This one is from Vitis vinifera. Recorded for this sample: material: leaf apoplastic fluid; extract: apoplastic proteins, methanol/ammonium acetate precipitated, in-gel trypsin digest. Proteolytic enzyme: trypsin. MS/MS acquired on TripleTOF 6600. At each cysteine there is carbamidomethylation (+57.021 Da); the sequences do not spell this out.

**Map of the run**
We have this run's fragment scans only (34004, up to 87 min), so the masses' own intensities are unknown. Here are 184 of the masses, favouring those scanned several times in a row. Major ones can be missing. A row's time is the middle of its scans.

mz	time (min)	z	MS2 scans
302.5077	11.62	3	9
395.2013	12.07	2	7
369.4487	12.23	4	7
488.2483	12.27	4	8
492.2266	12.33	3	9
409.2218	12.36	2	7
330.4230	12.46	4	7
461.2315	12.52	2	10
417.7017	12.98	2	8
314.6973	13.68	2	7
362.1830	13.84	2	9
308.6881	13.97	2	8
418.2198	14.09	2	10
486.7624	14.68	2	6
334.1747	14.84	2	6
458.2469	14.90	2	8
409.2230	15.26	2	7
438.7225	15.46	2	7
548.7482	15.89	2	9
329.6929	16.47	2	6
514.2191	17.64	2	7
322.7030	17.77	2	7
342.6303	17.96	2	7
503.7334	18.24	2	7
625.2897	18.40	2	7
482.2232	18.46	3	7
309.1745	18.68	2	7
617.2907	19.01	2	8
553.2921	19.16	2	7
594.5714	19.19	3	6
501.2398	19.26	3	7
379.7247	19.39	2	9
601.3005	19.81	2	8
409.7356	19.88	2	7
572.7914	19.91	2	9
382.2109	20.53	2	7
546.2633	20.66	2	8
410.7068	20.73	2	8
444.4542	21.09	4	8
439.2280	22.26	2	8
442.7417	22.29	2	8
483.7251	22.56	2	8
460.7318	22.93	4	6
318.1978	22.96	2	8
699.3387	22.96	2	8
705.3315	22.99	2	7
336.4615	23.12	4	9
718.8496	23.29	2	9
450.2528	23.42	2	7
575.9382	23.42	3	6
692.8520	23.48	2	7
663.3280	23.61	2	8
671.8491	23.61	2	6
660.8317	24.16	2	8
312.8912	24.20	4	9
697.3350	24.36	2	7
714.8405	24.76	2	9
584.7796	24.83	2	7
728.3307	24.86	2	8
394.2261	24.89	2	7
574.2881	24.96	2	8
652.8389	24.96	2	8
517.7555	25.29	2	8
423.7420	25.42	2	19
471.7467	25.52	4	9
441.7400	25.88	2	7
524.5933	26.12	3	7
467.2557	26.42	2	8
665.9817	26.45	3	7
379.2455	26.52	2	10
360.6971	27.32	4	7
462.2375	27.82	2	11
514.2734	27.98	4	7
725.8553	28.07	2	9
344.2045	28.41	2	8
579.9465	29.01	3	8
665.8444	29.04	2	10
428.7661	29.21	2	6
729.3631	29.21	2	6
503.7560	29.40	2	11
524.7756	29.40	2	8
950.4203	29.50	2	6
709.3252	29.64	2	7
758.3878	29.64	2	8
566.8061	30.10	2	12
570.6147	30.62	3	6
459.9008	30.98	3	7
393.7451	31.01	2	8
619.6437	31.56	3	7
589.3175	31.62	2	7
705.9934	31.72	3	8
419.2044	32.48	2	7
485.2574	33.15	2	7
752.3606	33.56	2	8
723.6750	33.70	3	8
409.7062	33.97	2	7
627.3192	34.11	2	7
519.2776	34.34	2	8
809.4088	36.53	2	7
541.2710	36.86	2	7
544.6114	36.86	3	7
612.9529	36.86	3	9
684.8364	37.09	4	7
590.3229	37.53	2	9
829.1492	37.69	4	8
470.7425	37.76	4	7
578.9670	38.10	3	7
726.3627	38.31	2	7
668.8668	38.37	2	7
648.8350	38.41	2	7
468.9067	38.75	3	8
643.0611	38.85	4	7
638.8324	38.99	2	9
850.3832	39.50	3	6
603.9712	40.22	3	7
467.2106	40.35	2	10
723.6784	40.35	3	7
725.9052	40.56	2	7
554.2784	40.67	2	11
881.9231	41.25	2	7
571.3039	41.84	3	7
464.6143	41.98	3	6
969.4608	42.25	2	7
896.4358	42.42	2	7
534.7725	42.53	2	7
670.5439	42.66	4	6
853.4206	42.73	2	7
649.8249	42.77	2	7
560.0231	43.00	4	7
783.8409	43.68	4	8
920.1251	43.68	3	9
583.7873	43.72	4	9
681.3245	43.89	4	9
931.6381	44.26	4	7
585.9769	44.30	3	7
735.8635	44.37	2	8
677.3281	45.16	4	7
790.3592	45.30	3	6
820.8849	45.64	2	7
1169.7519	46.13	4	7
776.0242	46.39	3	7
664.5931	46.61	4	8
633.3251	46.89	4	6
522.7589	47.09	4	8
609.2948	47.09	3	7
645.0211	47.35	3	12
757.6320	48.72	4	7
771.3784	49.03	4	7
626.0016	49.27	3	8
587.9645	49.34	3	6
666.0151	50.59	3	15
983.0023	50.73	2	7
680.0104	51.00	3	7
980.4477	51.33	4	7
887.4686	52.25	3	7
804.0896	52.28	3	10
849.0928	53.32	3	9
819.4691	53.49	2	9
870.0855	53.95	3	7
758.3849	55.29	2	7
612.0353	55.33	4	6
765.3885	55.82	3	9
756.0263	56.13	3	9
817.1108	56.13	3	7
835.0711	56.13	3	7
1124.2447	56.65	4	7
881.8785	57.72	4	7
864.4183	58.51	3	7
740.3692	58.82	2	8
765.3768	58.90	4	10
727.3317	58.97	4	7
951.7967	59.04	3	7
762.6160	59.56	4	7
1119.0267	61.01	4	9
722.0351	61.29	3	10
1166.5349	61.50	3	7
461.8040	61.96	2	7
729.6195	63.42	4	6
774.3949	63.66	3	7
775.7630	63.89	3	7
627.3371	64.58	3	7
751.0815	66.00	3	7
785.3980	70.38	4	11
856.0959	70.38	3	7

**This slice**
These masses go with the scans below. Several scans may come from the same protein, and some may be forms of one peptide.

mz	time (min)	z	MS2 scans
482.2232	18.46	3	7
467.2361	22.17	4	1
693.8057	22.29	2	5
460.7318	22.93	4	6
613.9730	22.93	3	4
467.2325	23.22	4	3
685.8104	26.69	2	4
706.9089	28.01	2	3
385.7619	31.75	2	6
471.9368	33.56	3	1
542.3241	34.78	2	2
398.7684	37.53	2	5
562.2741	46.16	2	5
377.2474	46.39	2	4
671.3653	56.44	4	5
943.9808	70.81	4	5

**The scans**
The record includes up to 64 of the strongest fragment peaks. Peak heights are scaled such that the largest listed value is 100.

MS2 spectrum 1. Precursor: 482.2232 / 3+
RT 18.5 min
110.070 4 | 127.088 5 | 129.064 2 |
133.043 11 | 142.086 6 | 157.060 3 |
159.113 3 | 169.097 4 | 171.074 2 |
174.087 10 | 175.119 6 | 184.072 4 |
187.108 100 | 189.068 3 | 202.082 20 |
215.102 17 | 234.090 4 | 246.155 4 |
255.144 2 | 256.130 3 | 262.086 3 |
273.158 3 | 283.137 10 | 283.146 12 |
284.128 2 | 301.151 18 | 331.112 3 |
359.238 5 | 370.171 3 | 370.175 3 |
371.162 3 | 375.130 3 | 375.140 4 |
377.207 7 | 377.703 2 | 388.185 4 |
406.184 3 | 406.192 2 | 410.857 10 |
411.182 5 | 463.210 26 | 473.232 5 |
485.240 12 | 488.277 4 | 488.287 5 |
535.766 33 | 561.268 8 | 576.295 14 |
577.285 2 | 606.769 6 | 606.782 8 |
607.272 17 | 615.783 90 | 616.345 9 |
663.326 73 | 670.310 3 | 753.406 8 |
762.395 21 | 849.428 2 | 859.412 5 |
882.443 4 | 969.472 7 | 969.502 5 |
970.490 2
Assigned peaks:
mz,ion
175.12,y1
246.16,y2
359.24,y3
488.29,y4
616.35,y5
753.41,y6
377.21,y6++
882.44,y7
969.47,y8
485.24,y8++
535.77,y9++
615.78,y10++
410.86,y10+++
215.10,b2
375.13,b3
606.77,y10-H2O++
607.27,y10-NH3++
187.11,a2
234.09,internal CT-CO
262.09,internal CT
110.07,H immonium
133.04,C(cam) immonium
377.70,y6++ iso1
970.49,y8 iso1
Match: DVCTSEHQELAR (confidence 0.99)
From: Beta-xylosidase/alpha-L-arabinofuranosidase 2 (Xyl2_1, A0A438HJJ1)

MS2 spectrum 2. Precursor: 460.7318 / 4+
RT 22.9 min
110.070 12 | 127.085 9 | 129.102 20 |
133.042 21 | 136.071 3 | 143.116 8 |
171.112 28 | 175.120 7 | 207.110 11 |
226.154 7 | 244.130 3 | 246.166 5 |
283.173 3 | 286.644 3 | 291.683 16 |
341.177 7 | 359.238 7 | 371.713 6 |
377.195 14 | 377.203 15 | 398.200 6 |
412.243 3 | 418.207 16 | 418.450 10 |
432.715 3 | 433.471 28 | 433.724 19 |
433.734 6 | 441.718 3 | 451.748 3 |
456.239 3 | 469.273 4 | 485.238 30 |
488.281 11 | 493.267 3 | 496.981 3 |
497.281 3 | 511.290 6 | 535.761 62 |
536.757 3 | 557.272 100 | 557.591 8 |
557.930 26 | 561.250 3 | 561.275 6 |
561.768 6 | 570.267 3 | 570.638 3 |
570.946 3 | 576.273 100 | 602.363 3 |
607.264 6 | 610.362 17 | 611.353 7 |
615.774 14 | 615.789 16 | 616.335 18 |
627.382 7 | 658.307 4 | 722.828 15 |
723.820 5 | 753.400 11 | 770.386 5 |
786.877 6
Relative to scan 1, this peptide measures about 395.25 Da heavier. Shared peaks include scan 1's y3, y4, y5, y6, y6++, y8++, y9++ and y10++. Moved by the same mass: that scan's b2 to 610.36 (b6 here), b3 to 770.39 (b7 here).
Assigned peaks:
mz,ion
175.12,y1
359.24,y3
488.28,y4
616.34,y5
753.40,y6
377.20,y6++
441.72,y7++
485.24,y8++
535.76,y9++
615.77,y10++
722.83,y12++
786.88,y13++
557.27,y14+++
418.21,y14++++
576.27,y15+++
171.11,b2
511.29,b5
610.36,b6
770.39,b7
432.72,y7-H2O++
607.26,y10-NH3++
493.27,b5-H2O
377.20,b7-NH3++
143.12,a2
456.24,p-H2O++++
226.15,internal PK
244.13,internal KD
283.17,internal GPK
341.18,internal PKD
398.20,internal GPKD
110.07,H immonium
133.04,C(cam) immonium
418.45,y14++++ iso1
Match: LGPKDVCTSEHQELAR (confidence 0.99)
From: Beta-xylosidase/alpha-L-arabinofuranosidase 2 (Xyl2_1, A0A438HJJ1)

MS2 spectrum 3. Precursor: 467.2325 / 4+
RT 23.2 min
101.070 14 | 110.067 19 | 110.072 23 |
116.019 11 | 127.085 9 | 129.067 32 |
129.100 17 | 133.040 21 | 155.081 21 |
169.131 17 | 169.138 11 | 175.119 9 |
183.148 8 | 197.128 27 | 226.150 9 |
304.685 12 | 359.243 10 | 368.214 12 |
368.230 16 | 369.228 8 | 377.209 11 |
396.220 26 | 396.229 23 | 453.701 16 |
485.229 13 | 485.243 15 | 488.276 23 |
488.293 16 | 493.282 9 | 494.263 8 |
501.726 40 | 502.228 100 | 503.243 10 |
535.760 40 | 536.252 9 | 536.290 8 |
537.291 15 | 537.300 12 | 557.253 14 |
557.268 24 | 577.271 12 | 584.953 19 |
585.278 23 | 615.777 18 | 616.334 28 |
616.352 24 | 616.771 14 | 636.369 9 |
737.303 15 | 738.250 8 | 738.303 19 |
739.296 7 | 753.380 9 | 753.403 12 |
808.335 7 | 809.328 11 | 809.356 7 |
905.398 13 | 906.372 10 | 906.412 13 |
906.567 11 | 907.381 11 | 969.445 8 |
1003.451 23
Against scan 2, the neutral mass is about 26.00 Da heavier. The peaks in common include scan 2's y3, y4, y5, y6, y6++, y8++, y9++ and y10++. Moved by the same mass: scan 2's b5 to 537.30, b6 to 636.37.
Assigned peaks:
mz,ion
175.12,y1
359.24,y3
488.28,y4
616.33,y5
753.40,y6
377.21,y6++
969.45,y8
485.24,y8++
535.76,y9++
615.78,y10++
197.13,b2
537.30,b5
636.37,b6
557.27,b10++
503.24,b13+++
616.77,b11-H2O++
169.13,a2
101.07,Q immonium
110.07,H immonium
133.04,C(cam) immonium
Match: [+26.0157]-LGPKDVCTSEHQELAR (confidence 0.75)
From: Beta-xylosidase/alpha-L-arabinofuranosidase 2 (Xyl2_1, A0A438HJJ1), if the peptide is right

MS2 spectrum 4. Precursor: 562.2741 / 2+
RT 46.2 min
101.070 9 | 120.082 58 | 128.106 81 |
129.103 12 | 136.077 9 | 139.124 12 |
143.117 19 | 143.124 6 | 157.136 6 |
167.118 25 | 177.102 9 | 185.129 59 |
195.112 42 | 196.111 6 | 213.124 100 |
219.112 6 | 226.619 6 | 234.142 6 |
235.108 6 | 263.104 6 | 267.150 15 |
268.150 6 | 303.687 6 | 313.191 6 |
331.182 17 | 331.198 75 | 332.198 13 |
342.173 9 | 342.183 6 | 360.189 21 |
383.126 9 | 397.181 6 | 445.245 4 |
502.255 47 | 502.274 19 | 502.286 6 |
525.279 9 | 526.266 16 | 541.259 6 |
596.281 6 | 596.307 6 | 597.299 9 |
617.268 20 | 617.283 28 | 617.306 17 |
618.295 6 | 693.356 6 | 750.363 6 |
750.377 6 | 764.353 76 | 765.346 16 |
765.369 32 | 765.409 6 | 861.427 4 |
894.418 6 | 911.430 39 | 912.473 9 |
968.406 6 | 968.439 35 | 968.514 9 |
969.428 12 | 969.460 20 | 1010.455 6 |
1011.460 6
Assigned peaks:
mz,ion
234.14,y2
331.20,y3
445.25,y4
502.26,y5
617.28,y6
764.35,y7
911.43,y8
968.44,y9
213.12,b2
360.19,b3
129.10,y1-H2O
313.19,y3-H2O
894.42,y8-NH3
195.11,b2-H2O
342.18,b3-H2O
128.11,a1
185.13,a2
332.20,a3
235.11,internal FD-CO
263.10,internal FD
120.08,F immonium
618.30,y6 iso1
765.35,y7 iso1
765.37,y7 iso1
969.43,y9 iso1
Match: [+42.0106]-LGFFDGNPSK (confidence 0.85)
From: Beta-xylosidase/alpha-L-arabinofuranosidase 2 (Xyl2_1, A0A438HJJ1)

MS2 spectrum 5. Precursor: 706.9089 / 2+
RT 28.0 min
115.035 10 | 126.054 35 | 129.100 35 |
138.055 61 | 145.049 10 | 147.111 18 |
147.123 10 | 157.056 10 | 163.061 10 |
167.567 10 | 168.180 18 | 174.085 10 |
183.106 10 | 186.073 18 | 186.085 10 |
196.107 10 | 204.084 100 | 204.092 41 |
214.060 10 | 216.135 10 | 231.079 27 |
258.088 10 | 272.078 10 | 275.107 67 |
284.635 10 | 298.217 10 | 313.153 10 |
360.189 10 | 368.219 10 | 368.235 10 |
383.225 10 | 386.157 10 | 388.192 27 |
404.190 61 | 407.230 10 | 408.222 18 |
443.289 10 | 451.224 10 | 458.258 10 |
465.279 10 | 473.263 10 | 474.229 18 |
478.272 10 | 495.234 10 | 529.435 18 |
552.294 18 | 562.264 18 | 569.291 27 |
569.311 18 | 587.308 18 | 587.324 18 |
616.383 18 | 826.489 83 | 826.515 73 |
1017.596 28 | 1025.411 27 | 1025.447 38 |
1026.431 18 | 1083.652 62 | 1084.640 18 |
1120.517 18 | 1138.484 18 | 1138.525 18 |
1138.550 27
Assigned peaks:
mz,ion
147.11,y1
616.38,y6
826.52,y8
1083.65,y11
474.23,b5
587.31,b6
129.10,y1-H2O
313.15,b3-NH3
569.31,b6-H2O
174.09,a2
1084.64,y11 iso1
Match: NSKGSLPLSPTAIK (confidence 0.90)
From: Beta-xylosidase/alpha-L-arabinofuranosidase 2 (Xyl2_1, A0A438HJJ1)

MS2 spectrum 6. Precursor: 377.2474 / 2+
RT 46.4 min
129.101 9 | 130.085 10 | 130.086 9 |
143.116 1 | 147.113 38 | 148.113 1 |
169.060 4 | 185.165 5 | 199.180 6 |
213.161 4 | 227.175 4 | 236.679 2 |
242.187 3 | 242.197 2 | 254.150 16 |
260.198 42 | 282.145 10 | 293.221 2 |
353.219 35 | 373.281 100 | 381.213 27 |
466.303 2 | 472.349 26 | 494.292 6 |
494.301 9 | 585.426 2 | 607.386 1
Assigned peaks:
mz,ion
147.11,y1
260.20,y2
373.28,y3
472.35,y4
236.68,y4++
585.43,y5
293.22,y5++
169.06,b2
282.15,b3
381.21,b4
494.30,b5
607.39,b6
129.10,y1-H2O
130.09,y1-NH3
242.19,y2-H2O
254.15,a3
353.22,a4
466.30,a5
185.17,internal IV-CO
199.18,internal LL-CO
213.16,internal IV
227.18,internal LL
148.11,y1 iso1
Match: [-17.0265]-QGIVLLK (confidence 0.99)
From: Beta-xylosidase/alpha-L-arabinofuranosidase 2 (Xyl2_1, A0A438HJJ1)

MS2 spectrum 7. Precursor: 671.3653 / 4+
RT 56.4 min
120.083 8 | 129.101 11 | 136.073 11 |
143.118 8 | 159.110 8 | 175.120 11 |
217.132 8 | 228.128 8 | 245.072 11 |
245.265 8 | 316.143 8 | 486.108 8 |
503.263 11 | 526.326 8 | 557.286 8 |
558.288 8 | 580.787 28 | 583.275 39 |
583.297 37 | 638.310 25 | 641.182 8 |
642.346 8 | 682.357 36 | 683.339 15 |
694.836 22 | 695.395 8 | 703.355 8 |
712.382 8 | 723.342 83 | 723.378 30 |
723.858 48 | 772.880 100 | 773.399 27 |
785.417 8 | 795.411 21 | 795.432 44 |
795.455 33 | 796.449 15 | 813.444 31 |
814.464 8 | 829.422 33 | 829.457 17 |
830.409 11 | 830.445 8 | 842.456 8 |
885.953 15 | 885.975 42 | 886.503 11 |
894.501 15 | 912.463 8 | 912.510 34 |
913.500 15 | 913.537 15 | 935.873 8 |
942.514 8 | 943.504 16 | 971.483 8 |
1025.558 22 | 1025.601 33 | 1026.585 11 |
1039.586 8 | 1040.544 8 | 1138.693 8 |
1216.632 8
Assigned peaks:
mz,ion
175.12,y1
503.26,y4
703.36,y6
580.79,y10++
638.31,y11++
694.84,y12++
723.34,y13++
772.88,y14++
829.42,y15++
885.98,y16++
526.33,b6
712.38,b8
813.44,b9
912.51,b10
1025.60,b11
1138.69,b12
695.40,b8-NH3
795.43,b9-H2O
796.45,b9-NH3
894.50,b10-H2O
913.50,b10 iso1
Match: KIAAAADATVLIVGIDQSIEAEGRDR (confidence 0.99)
From: Beta-xylosidase/alpha-L-arabinofuranosidase 2 (Xyl2_1, A0A438HJJ1)

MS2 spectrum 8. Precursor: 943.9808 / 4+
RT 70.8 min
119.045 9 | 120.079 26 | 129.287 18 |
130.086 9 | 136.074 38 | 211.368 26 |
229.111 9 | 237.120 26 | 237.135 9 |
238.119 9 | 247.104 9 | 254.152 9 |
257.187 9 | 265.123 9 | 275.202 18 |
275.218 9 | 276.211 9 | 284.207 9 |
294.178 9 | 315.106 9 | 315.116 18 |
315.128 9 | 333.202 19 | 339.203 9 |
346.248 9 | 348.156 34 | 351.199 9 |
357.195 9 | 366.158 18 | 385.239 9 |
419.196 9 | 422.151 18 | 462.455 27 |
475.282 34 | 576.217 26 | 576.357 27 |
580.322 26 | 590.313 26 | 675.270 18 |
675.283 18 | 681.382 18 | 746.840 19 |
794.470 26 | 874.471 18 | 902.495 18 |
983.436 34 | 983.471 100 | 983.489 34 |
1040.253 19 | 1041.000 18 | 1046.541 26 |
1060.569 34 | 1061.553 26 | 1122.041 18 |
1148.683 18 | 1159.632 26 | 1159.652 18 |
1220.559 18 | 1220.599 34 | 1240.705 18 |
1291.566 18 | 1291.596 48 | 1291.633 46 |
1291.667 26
Assigned peaks:
mz,ion
275.20,y2
346.25,y3
475.28,y4
590.31,y5
902.50,y8
1060.57,y10
1220.60,y11
1291.63,y12
983.47,y18++
265.12,b2
366.16,b3
874.47,b8
1046.54,b10
1159.63,b11
130.09,y1-NH3
247.10,b2-H2O
348.16,b3-H2O
1240.71,b12-H2O
237.12,a2
315.12,internal PGC
339.20,internal PLQ
385.24,internal TALV
422.15,internal CFN
576.22,internal PGCFN
675.28,internal PGCFNV
120.08,F immonium
136.07,Y immonium
238.12,a2 iso1
Match: YTTPLQGLTALVATTYLPGCFNVACGTAQIDEAKK (confidence 0.90)
From: Beta-xylosidase/alpha-L-arabinofuranosidase 2 (Xyl2_1, A0A438HJJ1)

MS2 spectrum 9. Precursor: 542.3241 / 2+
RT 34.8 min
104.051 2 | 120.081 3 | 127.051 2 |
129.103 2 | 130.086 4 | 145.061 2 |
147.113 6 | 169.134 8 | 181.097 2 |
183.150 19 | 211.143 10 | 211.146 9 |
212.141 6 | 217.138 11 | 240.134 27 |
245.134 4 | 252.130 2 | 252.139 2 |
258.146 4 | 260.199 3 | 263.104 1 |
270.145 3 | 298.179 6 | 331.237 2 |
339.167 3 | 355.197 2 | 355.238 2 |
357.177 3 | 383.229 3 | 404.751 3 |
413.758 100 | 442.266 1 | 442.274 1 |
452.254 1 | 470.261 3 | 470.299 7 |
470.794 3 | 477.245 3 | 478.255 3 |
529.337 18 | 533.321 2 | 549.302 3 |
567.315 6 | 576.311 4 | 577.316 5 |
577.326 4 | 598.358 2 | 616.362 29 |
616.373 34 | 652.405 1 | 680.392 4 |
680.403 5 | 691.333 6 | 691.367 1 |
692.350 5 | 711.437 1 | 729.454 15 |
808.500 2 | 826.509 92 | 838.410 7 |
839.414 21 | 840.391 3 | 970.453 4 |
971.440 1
Relative to scan 5, this peptide measures about 329.17 Da lighter. The peaks in common include scan 5's y1 and y8. Shifted by that mass: scan 5's b5 to 145.06 (b2 here), b6 to 258.15 (b3 here).
Assigned peaks:
mz,ion
147.11,y1
260.20,y2
331.24,y3
529.34,y5
616.36,y6
729.45,y7
826.51,y8
413.76,y8++
470.30,y9++
145.06,b2
258.15,b3
355.20,b4
129.10,y1-H2O
130.09,y1-NH3
598.36,y6-H2O
711.44,y7-H2O
808.50,y8-H2O
404.75,y8-H2O++
127.05,b2-H2O
240.13,b3-H2O
533.32,p-H2O++
183.15,internal LP-CO
211.15,internal LP
252.14,internal PTA-H2O
270.15,internal PTA
298.18,internal SLP
357.18,internal SPTA
383.23,internal PTAI
567.32,internal PLSPTA
470.79,y9++ iso1
Match: GSLPLSPTAIK (confidence 0.99)
From: Beta-xylosidase/alpha-L-arabinofuranosidase 2 (Xyl2_1, A0A438HJJ1)

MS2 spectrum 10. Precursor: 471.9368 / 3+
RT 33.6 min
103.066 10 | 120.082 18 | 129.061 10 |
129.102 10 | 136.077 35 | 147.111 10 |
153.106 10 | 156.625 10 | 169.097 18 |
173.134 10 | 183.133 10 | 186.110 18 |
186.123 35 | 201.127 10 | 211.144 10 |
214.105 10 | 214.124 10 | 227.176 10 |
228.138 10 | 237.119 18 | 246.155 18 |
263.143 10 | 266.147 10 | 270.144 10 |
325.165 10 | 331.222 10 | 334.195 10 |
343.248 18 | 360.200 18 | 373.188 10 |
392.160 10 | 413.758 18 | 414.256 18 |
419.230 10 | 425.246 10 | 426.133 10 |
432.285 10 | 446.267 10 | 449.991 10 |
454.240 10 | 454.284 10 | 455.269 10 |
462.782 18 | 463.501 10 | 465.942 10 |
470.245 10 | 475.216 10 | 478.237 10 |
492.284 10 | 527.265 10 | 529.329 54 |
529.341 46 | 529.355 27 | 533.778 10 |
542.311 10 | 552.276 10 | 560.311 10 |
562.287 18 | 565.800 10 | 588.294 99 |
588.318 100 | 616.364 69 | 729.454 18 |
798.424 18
Compared with scan 5, the neutral mass is about 0.99 Da heavier. Shared peaks include that scan's y1. Moved by the same mass: that scan's b5 to 475.22, b6 to 588.29.
Assigned peaks:
mz,ion
147.11,y1
331.22,y3
432.29,y4
529.33,y5
616.36,y6
729.45,y7
413.76,y8++
542.31,y11++
475.22,b5
588.29,b6
798.42,b8
129.10,y1-H2O
414.26,y4-H2O
533.78,b11-NH3++
465.94,p-H2O+++
270.14,internal PTA
Match: N[+0.9840]SKGSLPLSPTAIK (confidence 0.95)
From: Beta-xylosidase/alpha-L-arabinofuranosidase 2 (Xyl2_1, A0A438HJJ1)

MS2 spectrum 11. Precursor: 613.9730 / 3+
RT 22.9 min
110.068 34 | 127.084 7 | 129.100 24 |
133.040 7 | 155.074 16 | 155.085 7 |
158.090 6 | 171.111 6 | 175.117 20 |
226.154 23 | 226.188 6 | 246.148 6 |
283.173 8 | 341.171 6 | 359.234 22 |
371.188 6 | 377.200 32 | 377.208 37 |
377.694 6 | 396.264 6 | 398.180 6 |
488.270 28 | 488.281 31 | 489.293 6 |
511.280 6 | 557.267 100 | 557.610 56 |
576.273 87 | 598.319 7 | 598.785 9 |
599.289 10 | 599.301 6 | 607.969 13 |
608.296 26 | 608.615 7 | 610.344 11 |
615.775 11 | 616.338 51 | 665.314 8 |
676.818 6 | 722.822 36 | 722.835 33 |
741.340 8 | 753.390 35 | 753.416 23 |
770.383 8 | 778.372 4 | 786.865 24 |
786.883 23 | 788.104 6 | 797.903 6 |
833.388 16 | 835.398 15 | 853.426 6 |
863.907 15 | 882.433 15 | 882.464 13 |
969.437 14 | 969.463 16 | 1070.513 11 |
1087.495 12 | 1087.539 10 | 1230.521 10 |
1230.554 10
The same neutral mass as scan 2, in a different charge state and at about the same time. Recurring here: that scan's y5, y6, y6++, y10++, y12++, y13++, y14+++ and y15+++.
Assigned peaks:
mz,ion
175.12,y1
246.15,y2
359.23,y3
488.28,y4
616.34,y5
753.39,y6
377.20,y6++
882.43,y7
969.46,y8
1070.51,y9
1230.55,y10
615.78,y10++
665.31,y11++
722.82,y12++
786.88,y13++
835.40,y14++
557.27,y14+++
863.91,y15++
576.27,y15+++
171.11,b2
396.26,b4
511.28,b5
610.34,b6
770.38,b7
1087.50,b10
676.82,b12++
741.34,b13++
833.39,b15++
158.09,y1-NH3
598.32,y5-H2O
599.30,y5-NH3
778.37,y13-NH3++
853.43,b8-H2O
607.97,p-H2O+++
608.30,p-NH3+++
226.15,internal PK
283.17,internal GPK
371.19,internal QEL
110.07,H immonium
133.04,C(cam) immonium
489.29,y4 iso1
557.61,y14+++ iso1
Match: LGPKDVCTSEHQELAR (confidence 0.99)
From: Beta-xylosidase/alpha-L-arabinofuranosidase 2 (Xyl2_1, A0A438HJJ1)

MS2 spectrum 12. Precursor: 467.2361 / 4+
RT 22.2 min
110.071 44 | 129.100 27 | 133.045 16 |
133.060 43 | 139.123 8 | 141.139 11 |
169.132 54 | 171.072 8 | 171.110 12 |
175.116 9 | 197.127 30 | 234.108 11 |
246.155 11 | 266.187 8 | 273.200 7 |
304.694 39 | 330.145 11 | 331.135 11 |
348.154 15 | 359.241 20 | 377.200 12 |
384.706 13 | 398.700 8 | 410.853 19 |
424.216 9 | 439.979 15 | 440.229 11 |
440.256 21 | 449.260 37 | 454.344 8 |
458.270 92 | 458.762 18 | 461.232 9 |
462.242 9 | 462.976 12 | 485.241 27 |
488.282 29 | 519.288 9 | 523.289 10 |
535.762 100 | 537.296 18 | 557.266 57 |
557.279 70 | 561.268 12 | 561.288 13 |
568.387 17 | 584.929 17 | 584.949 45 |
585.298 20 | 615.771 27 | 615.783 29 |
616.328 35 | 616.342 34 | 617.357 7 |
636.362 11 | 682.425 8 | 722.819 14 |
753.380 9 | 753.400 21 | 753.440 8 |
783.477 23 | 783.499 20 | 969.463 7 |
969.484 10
Compared with scan 2, the neutral mass is about 26.02 Da heavier. Recurring here: scan 2's y4, y5, y6, y6++, y8++, y9++, y10++ and y12++. Moved by the same mass: scan 2's b2 to 197.13, b5 to 537.30.
Assigned peaks:
mz,ion
175.12,y1
246.16,y2
359.24,y3
488.28,y4
616.34,y5
753.40,y6
377.20,y6++
969.48,y8
485.24,y8++
535.76,y9++
615.78,y10++
410.85,y10+++
722.82,y12++
197.13,b2
537.30,b5
636.36,b6
398.70,b7++
557.27,b10++
519.29,b5-H2O
440.23,b8-H2O++
169.13,a2
266.19,a3
462.98,p-NH3++++
110.07,H immonium
133.05,C(cam) immonium
Match: [+26.0157]-LGPKDVCTSEHQELAR (confidence 0.70)
From: Beta-xylosidase/alpha-L-arabinofuranosidase 2 (Xyl2_1, A0A438HJJ1), if the peptide is right

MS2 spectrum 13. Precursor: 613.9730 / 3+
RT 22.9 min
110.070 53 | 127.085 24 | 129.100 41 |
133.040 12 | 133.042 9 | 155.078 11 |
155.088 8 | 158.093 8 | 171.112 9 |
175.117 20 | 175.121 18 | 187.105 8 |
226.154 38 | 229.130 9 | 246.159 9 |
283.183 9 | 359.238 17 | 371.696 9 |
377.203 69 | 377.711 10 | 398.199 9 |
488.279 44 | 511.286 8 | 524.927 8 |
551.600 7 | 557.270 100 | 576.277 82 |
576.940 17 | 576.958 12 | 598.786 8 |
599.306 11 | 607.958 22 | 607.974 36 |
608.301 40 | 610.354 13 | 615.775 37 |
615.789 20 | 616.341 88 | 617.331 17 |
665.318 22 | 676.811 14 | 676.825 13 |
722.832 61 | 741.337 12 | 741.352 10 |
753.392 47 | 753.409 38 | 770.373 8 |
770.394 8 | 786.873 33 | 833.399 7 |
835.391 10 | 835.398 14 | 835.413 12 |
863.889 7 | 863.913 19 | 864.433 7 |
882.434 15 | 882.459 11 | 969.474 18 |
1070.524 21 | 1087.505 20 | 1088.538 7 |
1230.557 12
Same precursor as scan 11 and at about the same time. The peaks in common include that scan's y10++, y11++, y12++, y13++, y14++, y14+++, y15++ and y15+++.
Assigned peaks:
mz,ion
175.12,y1
246.16,y2
359.24,y3
488.28,y4
616.34,y5
753.39,y6
377.20,y6++
882.43,y7
969.47,y8
1070.52,y9
1230.56,y10
615.78,y10++
665.32,y11++
722.83,y12++
786.87,y13++
835.40,y14++
557.27,y14+++
863.91,y15++
576.28,y15+++
171.11,b2
511.29,b5
610.35,b6
770.39,b7
1087.51,b10
676.81,b12++
741.34,b13++
833.40,b15++
158.09,y1-NH3
229.13,y2-NH3
599.31,y5-NH3
864.43,y7-H2O
607.97,p-H2O+++
608.30,p-NH3+++
127.09,internal GP-CO
155.08,internal GP
226.15,internal PK
398.20,internal GPKD
110.07,H immonium
133.04,C(cam) immonium
377.71,y6++ iso1
Match: LGPKDVCTSEHQELAR (confidence 0.99)
From: Beta-xylosidase/alpha-L-arabinofuranosidase 2 (Xyl2_1, A0A438HJJ1)

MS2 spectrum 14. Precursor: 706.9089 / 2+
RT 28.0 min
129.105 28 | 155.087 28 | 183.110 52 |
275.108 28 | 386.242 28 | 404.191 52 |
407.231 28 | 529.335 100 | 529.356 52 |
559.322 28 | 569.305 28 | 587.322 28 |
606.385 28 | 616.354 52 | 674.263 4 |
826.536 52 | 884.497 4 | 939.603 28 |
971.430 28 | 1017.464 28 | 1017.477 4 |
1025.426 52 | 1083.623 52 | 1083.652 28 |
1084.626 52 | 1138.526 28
Against scan 10, this peptide measures about 0.99 Da lighter. The peaks in common include scan 10's y5 and y6. Moved by the same mass: scan 10's b6 to 587.32.
Assigned peaks:
mz,ion
529.34,y5
616.35,y6
826.54,y8
939.60,y9
1083.65,y11
606.39,y12++
587.32,b6
884.50,b9
129.11,y1-H2O
569.31,b6-H2O
559.32,a6
386.24,internal KGSL
Match: NSKGSLPLSPTAIK (confidence 0.90)
From: Beta-xylosidase/alpha-L-arabinofuranosidase 2 (Xyl2_1, A0A438HJJ1)

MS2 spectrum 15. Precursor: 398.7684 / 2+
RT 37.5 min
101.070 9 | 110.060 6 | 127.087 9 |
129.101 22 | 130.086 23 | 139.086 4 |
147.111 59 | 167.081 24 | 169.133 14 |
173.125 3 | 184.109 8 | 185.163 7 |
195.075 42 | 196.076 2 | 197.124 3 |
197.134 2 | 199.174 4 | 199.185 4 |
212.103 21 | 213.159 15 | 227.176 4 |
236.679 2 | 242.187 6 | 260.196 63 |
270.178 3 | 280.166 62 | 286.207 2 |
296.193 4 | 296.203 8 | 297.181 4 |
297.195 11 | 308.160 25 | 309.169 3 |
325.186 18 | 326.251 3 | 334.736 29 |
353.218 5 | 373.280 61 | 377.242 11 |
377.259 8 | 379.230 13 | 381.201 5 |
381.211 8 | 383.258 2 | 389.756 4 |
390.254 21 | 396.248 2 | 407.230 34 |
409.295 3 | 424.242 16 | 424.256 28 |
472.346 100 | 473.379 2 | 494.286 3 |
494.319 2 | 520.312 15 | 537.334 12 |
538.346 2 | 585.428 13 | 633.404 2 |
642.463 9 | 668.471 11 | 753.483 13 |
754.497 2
Against scan 6, this peptide measures about 43.04 Da heavier. The peaks in common include scan 6's y1, y2, y3, y4, y4++ and y5. Shifted by that mass: that scan's b2 to 212.10, b3 to 325.19, b4 to 424.26, b5 to 537.33.
Assigned peaks:
mz,ion
147.11,y1
260.20,y2
373.28,y3
472.35,y4
236.68,y4++
585.43,y5
642.46,y6
212.10,b2
325.19,b3
424.26,b4
537.33,b5
129.10,y1-H2O
130.09,y1-NH3
242.19,y2-H2O
195.08,b2-NH3
308.16,b3-NH3
407.23,b4-NH3
520.31,b5-NH3
633.40,b6-NH3
127.09,a1
184.11,a2
297.20,a3
389.76,p-H2O++
390.25,p-NH3++
185.16,internal IV-CO
213.16,internal IV
227.18,internal LL
270.18,internal GIV
383.26,internal GIVL
101.07,Q immonium
196.08,b2-NH3 iso1
309.17,b3-NH3 iso1
538.35,b5 iso1
Match: [+26.0157]-QGIVLLK (confidence 0.75)
From: Beta-xylosidase/alpha-L-arabinofuranosidase 2 (Xyl2_1, A0A438HJJ1), if the peptide is right

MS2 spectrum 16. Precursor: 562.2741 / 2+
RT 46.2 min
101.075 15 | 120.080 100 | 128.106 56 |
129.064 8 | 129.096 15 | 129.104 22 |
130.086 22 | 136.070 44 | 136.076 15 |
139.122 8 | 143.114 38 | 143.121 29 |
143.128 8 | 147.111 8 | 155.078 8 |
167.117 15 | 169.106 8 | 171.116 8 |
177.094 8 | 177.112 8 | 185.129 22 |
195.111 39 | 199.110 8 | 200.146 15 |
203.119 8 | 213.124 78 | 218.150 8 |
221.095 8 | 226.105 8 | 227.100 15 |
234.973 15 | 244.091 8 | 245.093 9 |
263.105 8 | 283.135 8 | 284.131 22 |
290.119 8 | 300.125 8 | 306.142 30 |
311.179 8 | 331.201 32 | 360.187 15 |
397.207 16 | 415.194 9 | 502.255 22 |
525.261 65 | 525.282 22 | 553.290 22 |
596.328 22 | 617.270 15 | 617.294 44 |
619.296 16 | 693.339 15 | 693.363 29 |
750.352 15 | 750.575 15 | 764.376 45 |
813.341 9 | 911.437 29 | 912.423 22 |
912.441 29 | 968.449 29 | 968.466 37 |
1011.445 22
The same precursor as scan 4 and at about the same time. The peaks in common include that scan's b2, b3, y3, y5, y6, y8 and y9.
Assigned peaks:
mz,ion
147.11,y1
331.20,y3
502.26,y5
617.29,y6
764.38,y7
911.44,y8
968.45,y9
213.12,b2
360.19,b3
129.10,y1-H2O
130.09,y1-NH3
195.11,b2-H2O
128.11,a1
185.13,a2
553.29,p-H2O++
263.11,internal FD
120.08,F immonium
912.44,y8 iso1
Match: [+42.0106]-LGFFDGNPSK (confidence 0.85)
From: Beta-xylosidase/alpha-L-arabinofuranosidase 2 (Xyl2_1, A0A438HJJ1)

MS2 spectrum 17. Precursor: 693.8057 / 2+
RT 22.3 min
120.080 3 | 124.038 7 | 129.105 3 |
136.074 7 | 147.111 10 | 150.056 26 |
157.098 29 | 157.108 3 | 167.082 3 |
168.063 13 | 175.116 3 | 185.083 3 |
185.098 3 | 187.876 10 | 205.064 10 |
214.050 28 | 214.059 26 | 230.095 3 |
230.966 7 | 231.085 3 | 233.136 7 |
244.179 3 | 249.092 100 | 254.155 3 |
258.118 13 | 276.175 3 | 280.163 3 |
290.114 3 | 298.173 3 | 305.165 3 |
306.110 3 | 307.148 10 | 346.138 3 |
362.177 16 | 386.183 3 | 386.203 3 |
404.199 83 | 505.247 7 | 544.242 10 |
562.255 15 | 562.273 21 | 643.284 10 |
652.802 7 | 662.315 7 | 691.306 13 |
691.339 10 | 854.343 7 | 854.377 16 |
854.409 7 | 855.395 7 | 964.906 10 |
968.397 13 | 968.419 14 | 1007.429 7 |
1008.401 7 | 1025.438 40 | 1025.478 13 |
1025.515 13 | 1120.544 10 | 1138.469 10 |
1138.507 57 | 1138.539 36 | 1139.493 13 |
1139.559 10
Assigned peaks:
mz,ion
147.11,y1
307.15,y2
404.20,y3
505.25,y4
562.27,y5
691.31,y6
854.38,y7
968.42,y8
1025.44,y9
1138.54,y10
643.28,y11++
249.09,b2
362.18,b3
129.11,y1-H2O
290.11,y2-NH3
386.18,y3-H2O
1007.43,y9-H2O
1008.40,y9-NH3
231.09,b2-H2O
298.17,b3-CH4SO
136.07,Y immonium
855.40,y7 iso1
1139.56,y10 iso1
Match: TM[+15.9949]IGNYEGTPCK (confidence 0.99)
From: Beta-xylosidase/alpha-L-arabinofuranosidase 2 (Xyl2_1, A0A438HJJ1)

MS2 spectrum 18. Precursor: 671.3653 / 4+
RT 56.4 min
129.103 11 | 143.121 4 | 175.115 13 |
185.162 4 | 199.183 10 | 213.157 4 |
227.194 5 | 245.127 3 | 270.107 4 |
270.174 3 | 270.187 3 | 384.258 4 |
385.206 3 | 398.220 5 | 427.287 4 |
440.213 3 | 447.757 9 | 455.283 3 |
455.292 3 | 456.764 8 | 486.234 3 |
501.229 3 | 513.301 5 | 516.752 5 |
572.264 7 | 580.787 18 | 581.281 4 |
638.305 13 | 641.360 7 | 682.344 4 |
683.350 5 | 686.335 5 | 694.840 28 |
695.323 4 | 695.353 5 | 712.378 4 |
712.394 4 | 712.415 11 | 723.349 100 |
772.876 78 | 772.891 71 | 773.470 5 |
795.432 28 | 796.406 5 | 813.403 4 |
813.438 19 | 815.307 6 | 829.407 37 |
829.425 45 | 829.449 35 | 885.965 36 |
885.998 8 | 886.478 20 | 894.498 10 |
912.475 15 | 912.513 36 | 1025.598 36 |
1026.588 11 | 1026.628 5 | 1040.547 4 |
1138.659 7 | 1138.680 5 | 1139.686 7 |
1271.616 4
The same precursor as scan 7 and at about the same time. The peaks in common include that scan's y1, y10++, y11++, y12++, y13++, y14++, y15++ and y16++.
Assigned peaks:
mz,ion
175.12,y1
516.75,y9++
580.79,y10++
638.31,y11++
694.84,y12++
723.35,y13++
772.89,y14++
829.43,y15++
885.97,y16++
384.26,b4
455.29,b5
641.36,b7
712.39,b8
813.44,b9
912.51,b10
456.76,b10++
1025.60,b11
513.30,b11++
1138.68,b12
486.23,y4-NH3
572.26,y10-NH3++
795.43,b9-H2O
796.41,b9-NH3
398.22,b9-H2O++
894.50,b10-H2O
447.76,b10-H2O++
185.16,internal VL-CO
213.16,internal VL
385.21,internal VGID
427.29,internal TVLI
581.28,y10++ iso1
695.35,y12++ iso1
886.48,y16++ iso1
1026.59,b11 iso1
1139.69,b12 iso1
Match: KIAAAADATVLIVGIDQSIEAEGRDR (confidence 0.99)
From: Beta-xylosidase/alpha-L-arabinofuranosidase 2 (Xyl2_1, A0A438HJJ1)

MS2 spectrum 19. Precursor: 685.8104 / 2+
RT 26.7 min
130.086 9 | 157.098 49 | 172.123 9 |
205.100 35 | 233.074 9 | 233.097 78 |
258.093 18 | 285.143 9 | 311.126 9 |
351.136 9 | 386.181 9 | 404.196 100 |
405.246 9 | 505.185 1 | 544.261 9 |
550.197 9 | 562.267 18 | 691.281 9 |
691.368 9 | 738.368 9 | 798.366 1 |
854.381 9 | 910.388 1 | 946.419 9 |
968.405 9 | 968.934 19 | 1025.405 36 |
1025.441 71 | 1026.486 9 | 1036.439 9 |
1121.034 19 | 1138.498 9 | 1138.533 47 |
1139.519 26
Relative to scan 17, the neutral mass is about 15.99 Da lighter. Shared peaks include scan 17's y3, y5, y7, y8, y9 and y10. Shifted by that mass: scan 17's b2 to 233.10.
Assigned peaks:
mz,ion
404.20,y3
562.27,y5
854.38,y7
968.41,y8
1025.44,y9
1138.53,y10
233.10,b2
130.09,y1-NH3
386.18,y3-H2O
544.26,y5-H2O
205.10,a2
258.09,internal PC
1139.52,y10 iso1
Match: TMIGNYEGTPCK (confidence 0.99)
From: Beta-xylosidase/alpha-L-arabinofuranosidase 2 (Xyl2_1, A0A438HJJ1)

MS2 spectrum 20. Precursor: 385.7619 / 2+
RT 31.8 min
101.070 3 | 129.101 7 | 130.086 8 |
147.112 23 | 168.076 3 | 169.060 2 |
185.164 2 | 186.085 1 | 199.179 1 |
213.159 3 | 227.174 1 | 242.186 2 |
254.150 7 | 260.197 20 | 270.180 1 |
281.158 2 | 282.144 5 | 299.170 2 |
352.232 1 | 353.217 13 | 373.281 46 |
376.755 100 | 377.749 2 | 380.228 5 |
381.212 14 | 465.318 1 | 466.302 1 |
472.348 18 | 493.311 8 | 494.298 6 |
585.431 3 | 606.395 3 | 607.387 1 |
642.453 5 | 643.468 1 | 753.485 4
Against scan 6, this peptide measures about 17.03 Da heavier. Recurring here: that scan's y1, y2, y3, y4 and y5. Shifted by that mass: scan 6's b2 to 186.09, b3 to 299.17.
Assigned peaks:
mz,ion
147.11,y1
260.20,y2
373.28,y3
472.35,y4
585.43,y5
642.45,y6
186.09,b2
299.17,b3
129.10,y1-H2O
130.09,y1-NH3
242.19,y2-H2O
168.08,b2-H2O
169.06,b2-NH3
281.16,b3-H2O
282.14,b3-NH3
380.23,b4-H2O
381.21,b4-NH3
493.31,b5-H2O
494.30,b5-NH3
606.40,b6-H2O
101.07,a1
376.76,p-H2O++
185.16,internal IV-CO
199.18,internal LL-CO
213.16,internal IV
227.17,internal LL
270.18,internal GIV
607.39,b6-H2O iso1
Match: QGIVLLK (confidence 0.99)
From: Beta-xylosidase/alpha-L-arabinofuranosidase 2 (Xyl2_1, A0A438HJJ1)

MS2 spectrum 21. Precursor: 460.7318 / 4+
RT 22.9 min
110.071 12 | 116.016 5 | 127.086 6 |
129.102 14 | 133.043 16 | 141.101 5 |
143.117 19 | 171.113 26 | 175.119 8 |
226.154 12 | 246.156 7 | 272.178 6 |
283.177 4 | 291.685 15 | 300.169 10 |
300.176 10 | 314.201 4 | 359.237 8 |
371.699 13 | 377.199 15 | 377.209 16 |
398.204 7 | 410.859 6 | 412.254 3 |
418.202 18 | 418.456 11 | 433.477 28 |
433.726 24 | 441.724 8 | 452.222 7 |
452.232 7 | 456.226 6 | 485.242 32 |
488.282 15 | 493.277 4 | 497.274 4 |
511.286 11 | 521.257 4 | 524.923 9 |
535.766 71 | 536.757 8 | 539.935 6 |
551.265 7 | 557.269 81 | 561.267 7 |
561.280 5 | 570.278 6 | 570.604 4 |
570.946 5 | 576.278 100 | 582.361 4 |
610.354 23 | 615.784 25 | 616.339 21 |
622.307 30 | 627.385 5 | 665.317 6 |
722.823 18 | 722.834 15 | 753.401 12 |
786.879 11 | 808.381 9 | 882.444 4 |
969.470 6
The same precursor as scan 2 and at about the same time. The peaks in common include that scan's y8++, y9++, y10++, y12++, y13++, y14+++, y14++++ and y15+++.
Assigned peaks:
mz,ion
175.12,y1
246.16,y2
359.24,y3
488.28,y4
616.34,y5
753.40,y6
377.20,y6++
882.44,y7
441.72,y7++
969.47,y8
485.24,y8++
535.77,y9++
615.78,y10++
410.86,y10+++
665.32,y11++
722.82,y12++
786.88,y13++
524.92,y13+++
557.27,y14+++
418.20,y14++++
576.28,y15+++
171.11,b2
511.29,b5
610.35,b6
493.28,b5-H2O
143.12,a2
582.36,a6
456.23,p-H2O++++
226.15,internal PK
283.18,internal GPK
398.20,internal GPKD
110.07,H immonium
133.04,C(cam) immonium
418.46,y14++++ iso1
Match: LGPKDVCTSEHQELAR (confidence 0.99)
From: Beta-xylosidase/alpha-L-arabinofuranosidase 2 (Xyl2_1, A0A438HJJ1)

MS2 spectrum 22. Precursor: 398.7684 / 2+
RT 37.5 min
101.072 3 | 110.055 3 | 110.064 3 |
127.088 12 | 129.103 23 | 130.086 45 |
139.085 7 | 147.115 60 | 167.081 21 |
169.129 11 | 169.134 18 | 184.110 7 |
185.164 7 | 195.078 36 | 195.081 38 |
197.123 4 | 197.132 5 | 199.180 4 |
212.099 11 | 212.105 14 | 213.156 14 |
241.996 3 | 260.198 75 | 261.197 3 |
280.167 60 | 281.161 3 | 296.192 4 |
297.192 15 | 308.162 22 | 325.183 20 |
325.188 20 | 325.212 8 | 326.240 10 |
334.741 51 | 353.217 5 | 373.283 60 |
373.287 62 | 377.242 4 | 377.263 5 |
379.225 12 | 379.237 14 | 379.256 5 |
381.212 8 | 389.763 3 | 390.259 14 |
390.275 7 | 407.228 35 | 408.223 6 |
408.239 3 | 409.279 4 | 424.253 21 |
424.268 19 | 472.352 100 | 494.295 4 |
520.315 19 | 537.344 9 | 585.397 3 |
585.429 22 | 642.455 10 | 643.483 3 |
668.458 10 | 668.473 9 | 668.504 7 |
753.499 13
Compared with scan 20, the neutral mass is about 26.01 Da heavier. Shared peaks include that scan's y1, y2, y3, y4, y5 and y6. Moved by the same mass: scan 20's b2 to 212.11, b3 to 325.19.
Assigned peaks:
mz,ion
147.12,y1
260.20,y2
373.28,y3
472.35,y4
585.43,y5
642.46,y6
212.11,b2
325.19,b3
424.25,b4
537.34,b5
129.10,y1-H2O
130.09,y1-NH3
195.08,b2-NH3
308.16,b3-NH3
407.23,b4-NH3
520.32,b5-NH3
127.09,a1
184.11,a2
297.19,a3
389.76,p-H2O++
390.26,p-NH3++
185.16,internal IV-CO
213.16,internal IV
326.24,internal IVL
101.07,Q immonium
261.20,y2 iso1
408.24,b4-NH3 iso1
Match: [+26.0157]-QGIVLLK (confidence 0.80)
From: Beta-xylosidase/alpha-L-arabinofuranosidase 2 (Xyl2_1, A0A438HJJ1), if the peptide is right

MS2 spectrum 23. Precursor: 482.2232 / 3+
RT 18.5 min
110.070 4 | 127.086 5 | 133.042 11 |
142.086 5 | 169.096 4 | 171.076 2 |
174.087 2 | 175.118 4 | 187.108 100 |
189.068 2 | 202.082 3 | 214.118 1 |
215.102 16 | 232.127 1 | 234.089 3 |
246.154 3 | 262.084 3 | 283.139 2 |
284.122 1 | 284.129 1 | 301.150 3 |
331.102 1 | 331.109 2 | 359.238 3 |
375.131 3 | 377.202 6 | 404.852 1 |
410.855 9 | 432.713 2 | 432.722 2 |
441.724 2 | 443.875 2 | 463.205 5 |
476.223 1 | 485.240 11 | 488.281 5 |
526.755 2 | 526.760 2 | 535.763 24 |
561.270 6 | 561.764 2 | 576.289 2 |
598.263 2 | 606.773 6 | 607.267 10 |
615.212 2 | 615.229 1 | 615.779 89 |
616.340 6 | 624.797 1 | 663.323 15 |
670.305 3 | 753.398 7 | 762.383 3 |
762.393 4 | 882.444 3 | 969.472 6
The same precursor as scan 1 and at about the same time. Shared peaks include that scan's y6, y6++, y7, y8, y8++, y9++, y10++ and y10+++.
Assigned peaks:
mz,ion
175.12,y1
246.15,y2
359.24,y3
488.28,y4
616.34,y5
753.40,y6
377.20,y6++
882.44,y7
441.72,y7++
969.47,y8
485.24,y8++
535.76,y9++
615.78,y10++
410.86,y10+++
443.88,y11+++
215.10,b2
375.13,b3
432.72,y7-H2O++
526.76,y9-H2O++
606.77,y10-H2O++
607.27,y10-NH3++
187.11,a2
234.09,internal CT-CO
262.08,internal CT
110.07,H immonium
133.04,C(cam) immonium
Match: DVCTSEHQELAR (confidence 0.99)
From: Beta-xylosidase/alpha-L-arabinofuranosidase 2 (Xyl2_1, A0A438HJJ1)

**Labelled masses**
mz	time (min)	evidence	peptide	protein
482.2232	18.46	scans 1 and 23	DVCTSEHQELAR	Beta-xylosidase/alpha-L-arabinofuranosidase 2 (A0A438HJJ1)
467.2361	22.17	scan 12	[+26.0157]-LGPKDVCTSEHQELAR (uncertain)	Beta-xylosidase/alpha-L-arabinofuranosidase 2 (A0A438HJJ1), if the peptide is right
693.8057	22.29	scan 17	TM[+15.9949]IGNYEGTPCK	Beta-xylosidase/alpha-L-arabinofuranosidase 2 (A0A438HJJ1)
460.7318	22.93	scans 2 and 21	LGPKDVCTSEHQELAR	Beta-xylosidase/alpha-L-arabinofuranosidase 2 (A0A438HJJ1)
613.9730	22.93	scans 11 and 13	LGPKDVCTSEHQELAR	Beta-xylosidase/alpha-L-arabinofuranosidase 2 (A0A438HJJ1)
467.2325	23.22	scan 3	[+26.0157]-LGPKDVCTSEHQELAR (uncertain)	Beta-xylosidase/alpha-L-arabinofuranosidase 2 (A0A438HJJ1), if the peptide is right
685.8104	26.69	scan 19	TMIGNYEGTPCK	Beta-xylosidase/alpha-L-arabinofuranosidase 2 (A0A438HJJ1)
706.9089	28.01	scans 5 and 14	NSKGSLPLSPTAIK	Beta-xylosidase/alpha-L-arabinofuranosidase 2 (A0A438HJJ1)
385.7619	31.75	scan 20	QGIVLLK	Beta-xylosidase/alpha-L-arabinofuranosidase 2 (A0A438HJJ1)
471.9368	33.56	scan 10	N[+0.9840]SKGSLPLSPTAIK	Beta-xylosidase/alpha-L-arabinofuranosidase 2 (A0A438HJJ1)
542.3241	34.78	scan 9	GSLPLSPTAIK	Beta-xylosidase/alpha-L-arabinofuranosidase 2 (A0A438HJJ1)
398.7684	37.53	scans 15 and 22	[+26.0157]-QGIVLLK (uncertain)	Beta-xylosidase/alpha-L-arabinofuranosidase 2 (A0A438HJJ1), if the peptide is right
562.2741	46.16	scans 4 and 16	[+42.0106]-LGFFDGNPSK	Beta-xylosidase/alpha-L-arabinofuranosidase 2 (A0A438HJJ1)
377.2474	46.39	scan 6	[-17.0265]-QGIVLLK	Beta-xylosidase/alpha-L-arabinofuranosidase 2 (A0A438HJJ1)
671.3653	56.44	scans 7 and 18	KIAAAADATVLIVGIDQSIEAEGRDR	Beta-xylosidase/alpha-L-arabinofuranosidase 2 (A0A438HJJ1)
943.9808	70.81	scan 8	YTTPLQGLTALVATTYLPGCFNVACGTAQIDEAKK	Beta-xylosidase/alpha-L-arabinofuranosidase 2 (A0A438HJJ1)

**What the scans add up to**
- Scans 1, 2, 4, 5, 6, 7, 8, 9, 10, 11, 13, 14, 16, 17, 18, 19, 20, 21 and 23: 9 peptides of Beta-xylosidase/alpha-L-arabinofuranosidase 2 (Xyl2_1, A0A438HJJ1). These scans cover residues 372-381, 387-402, 407-427 and 441-512 of its 774 residues. Scans 3, 12, 15 and 22 may belong here too.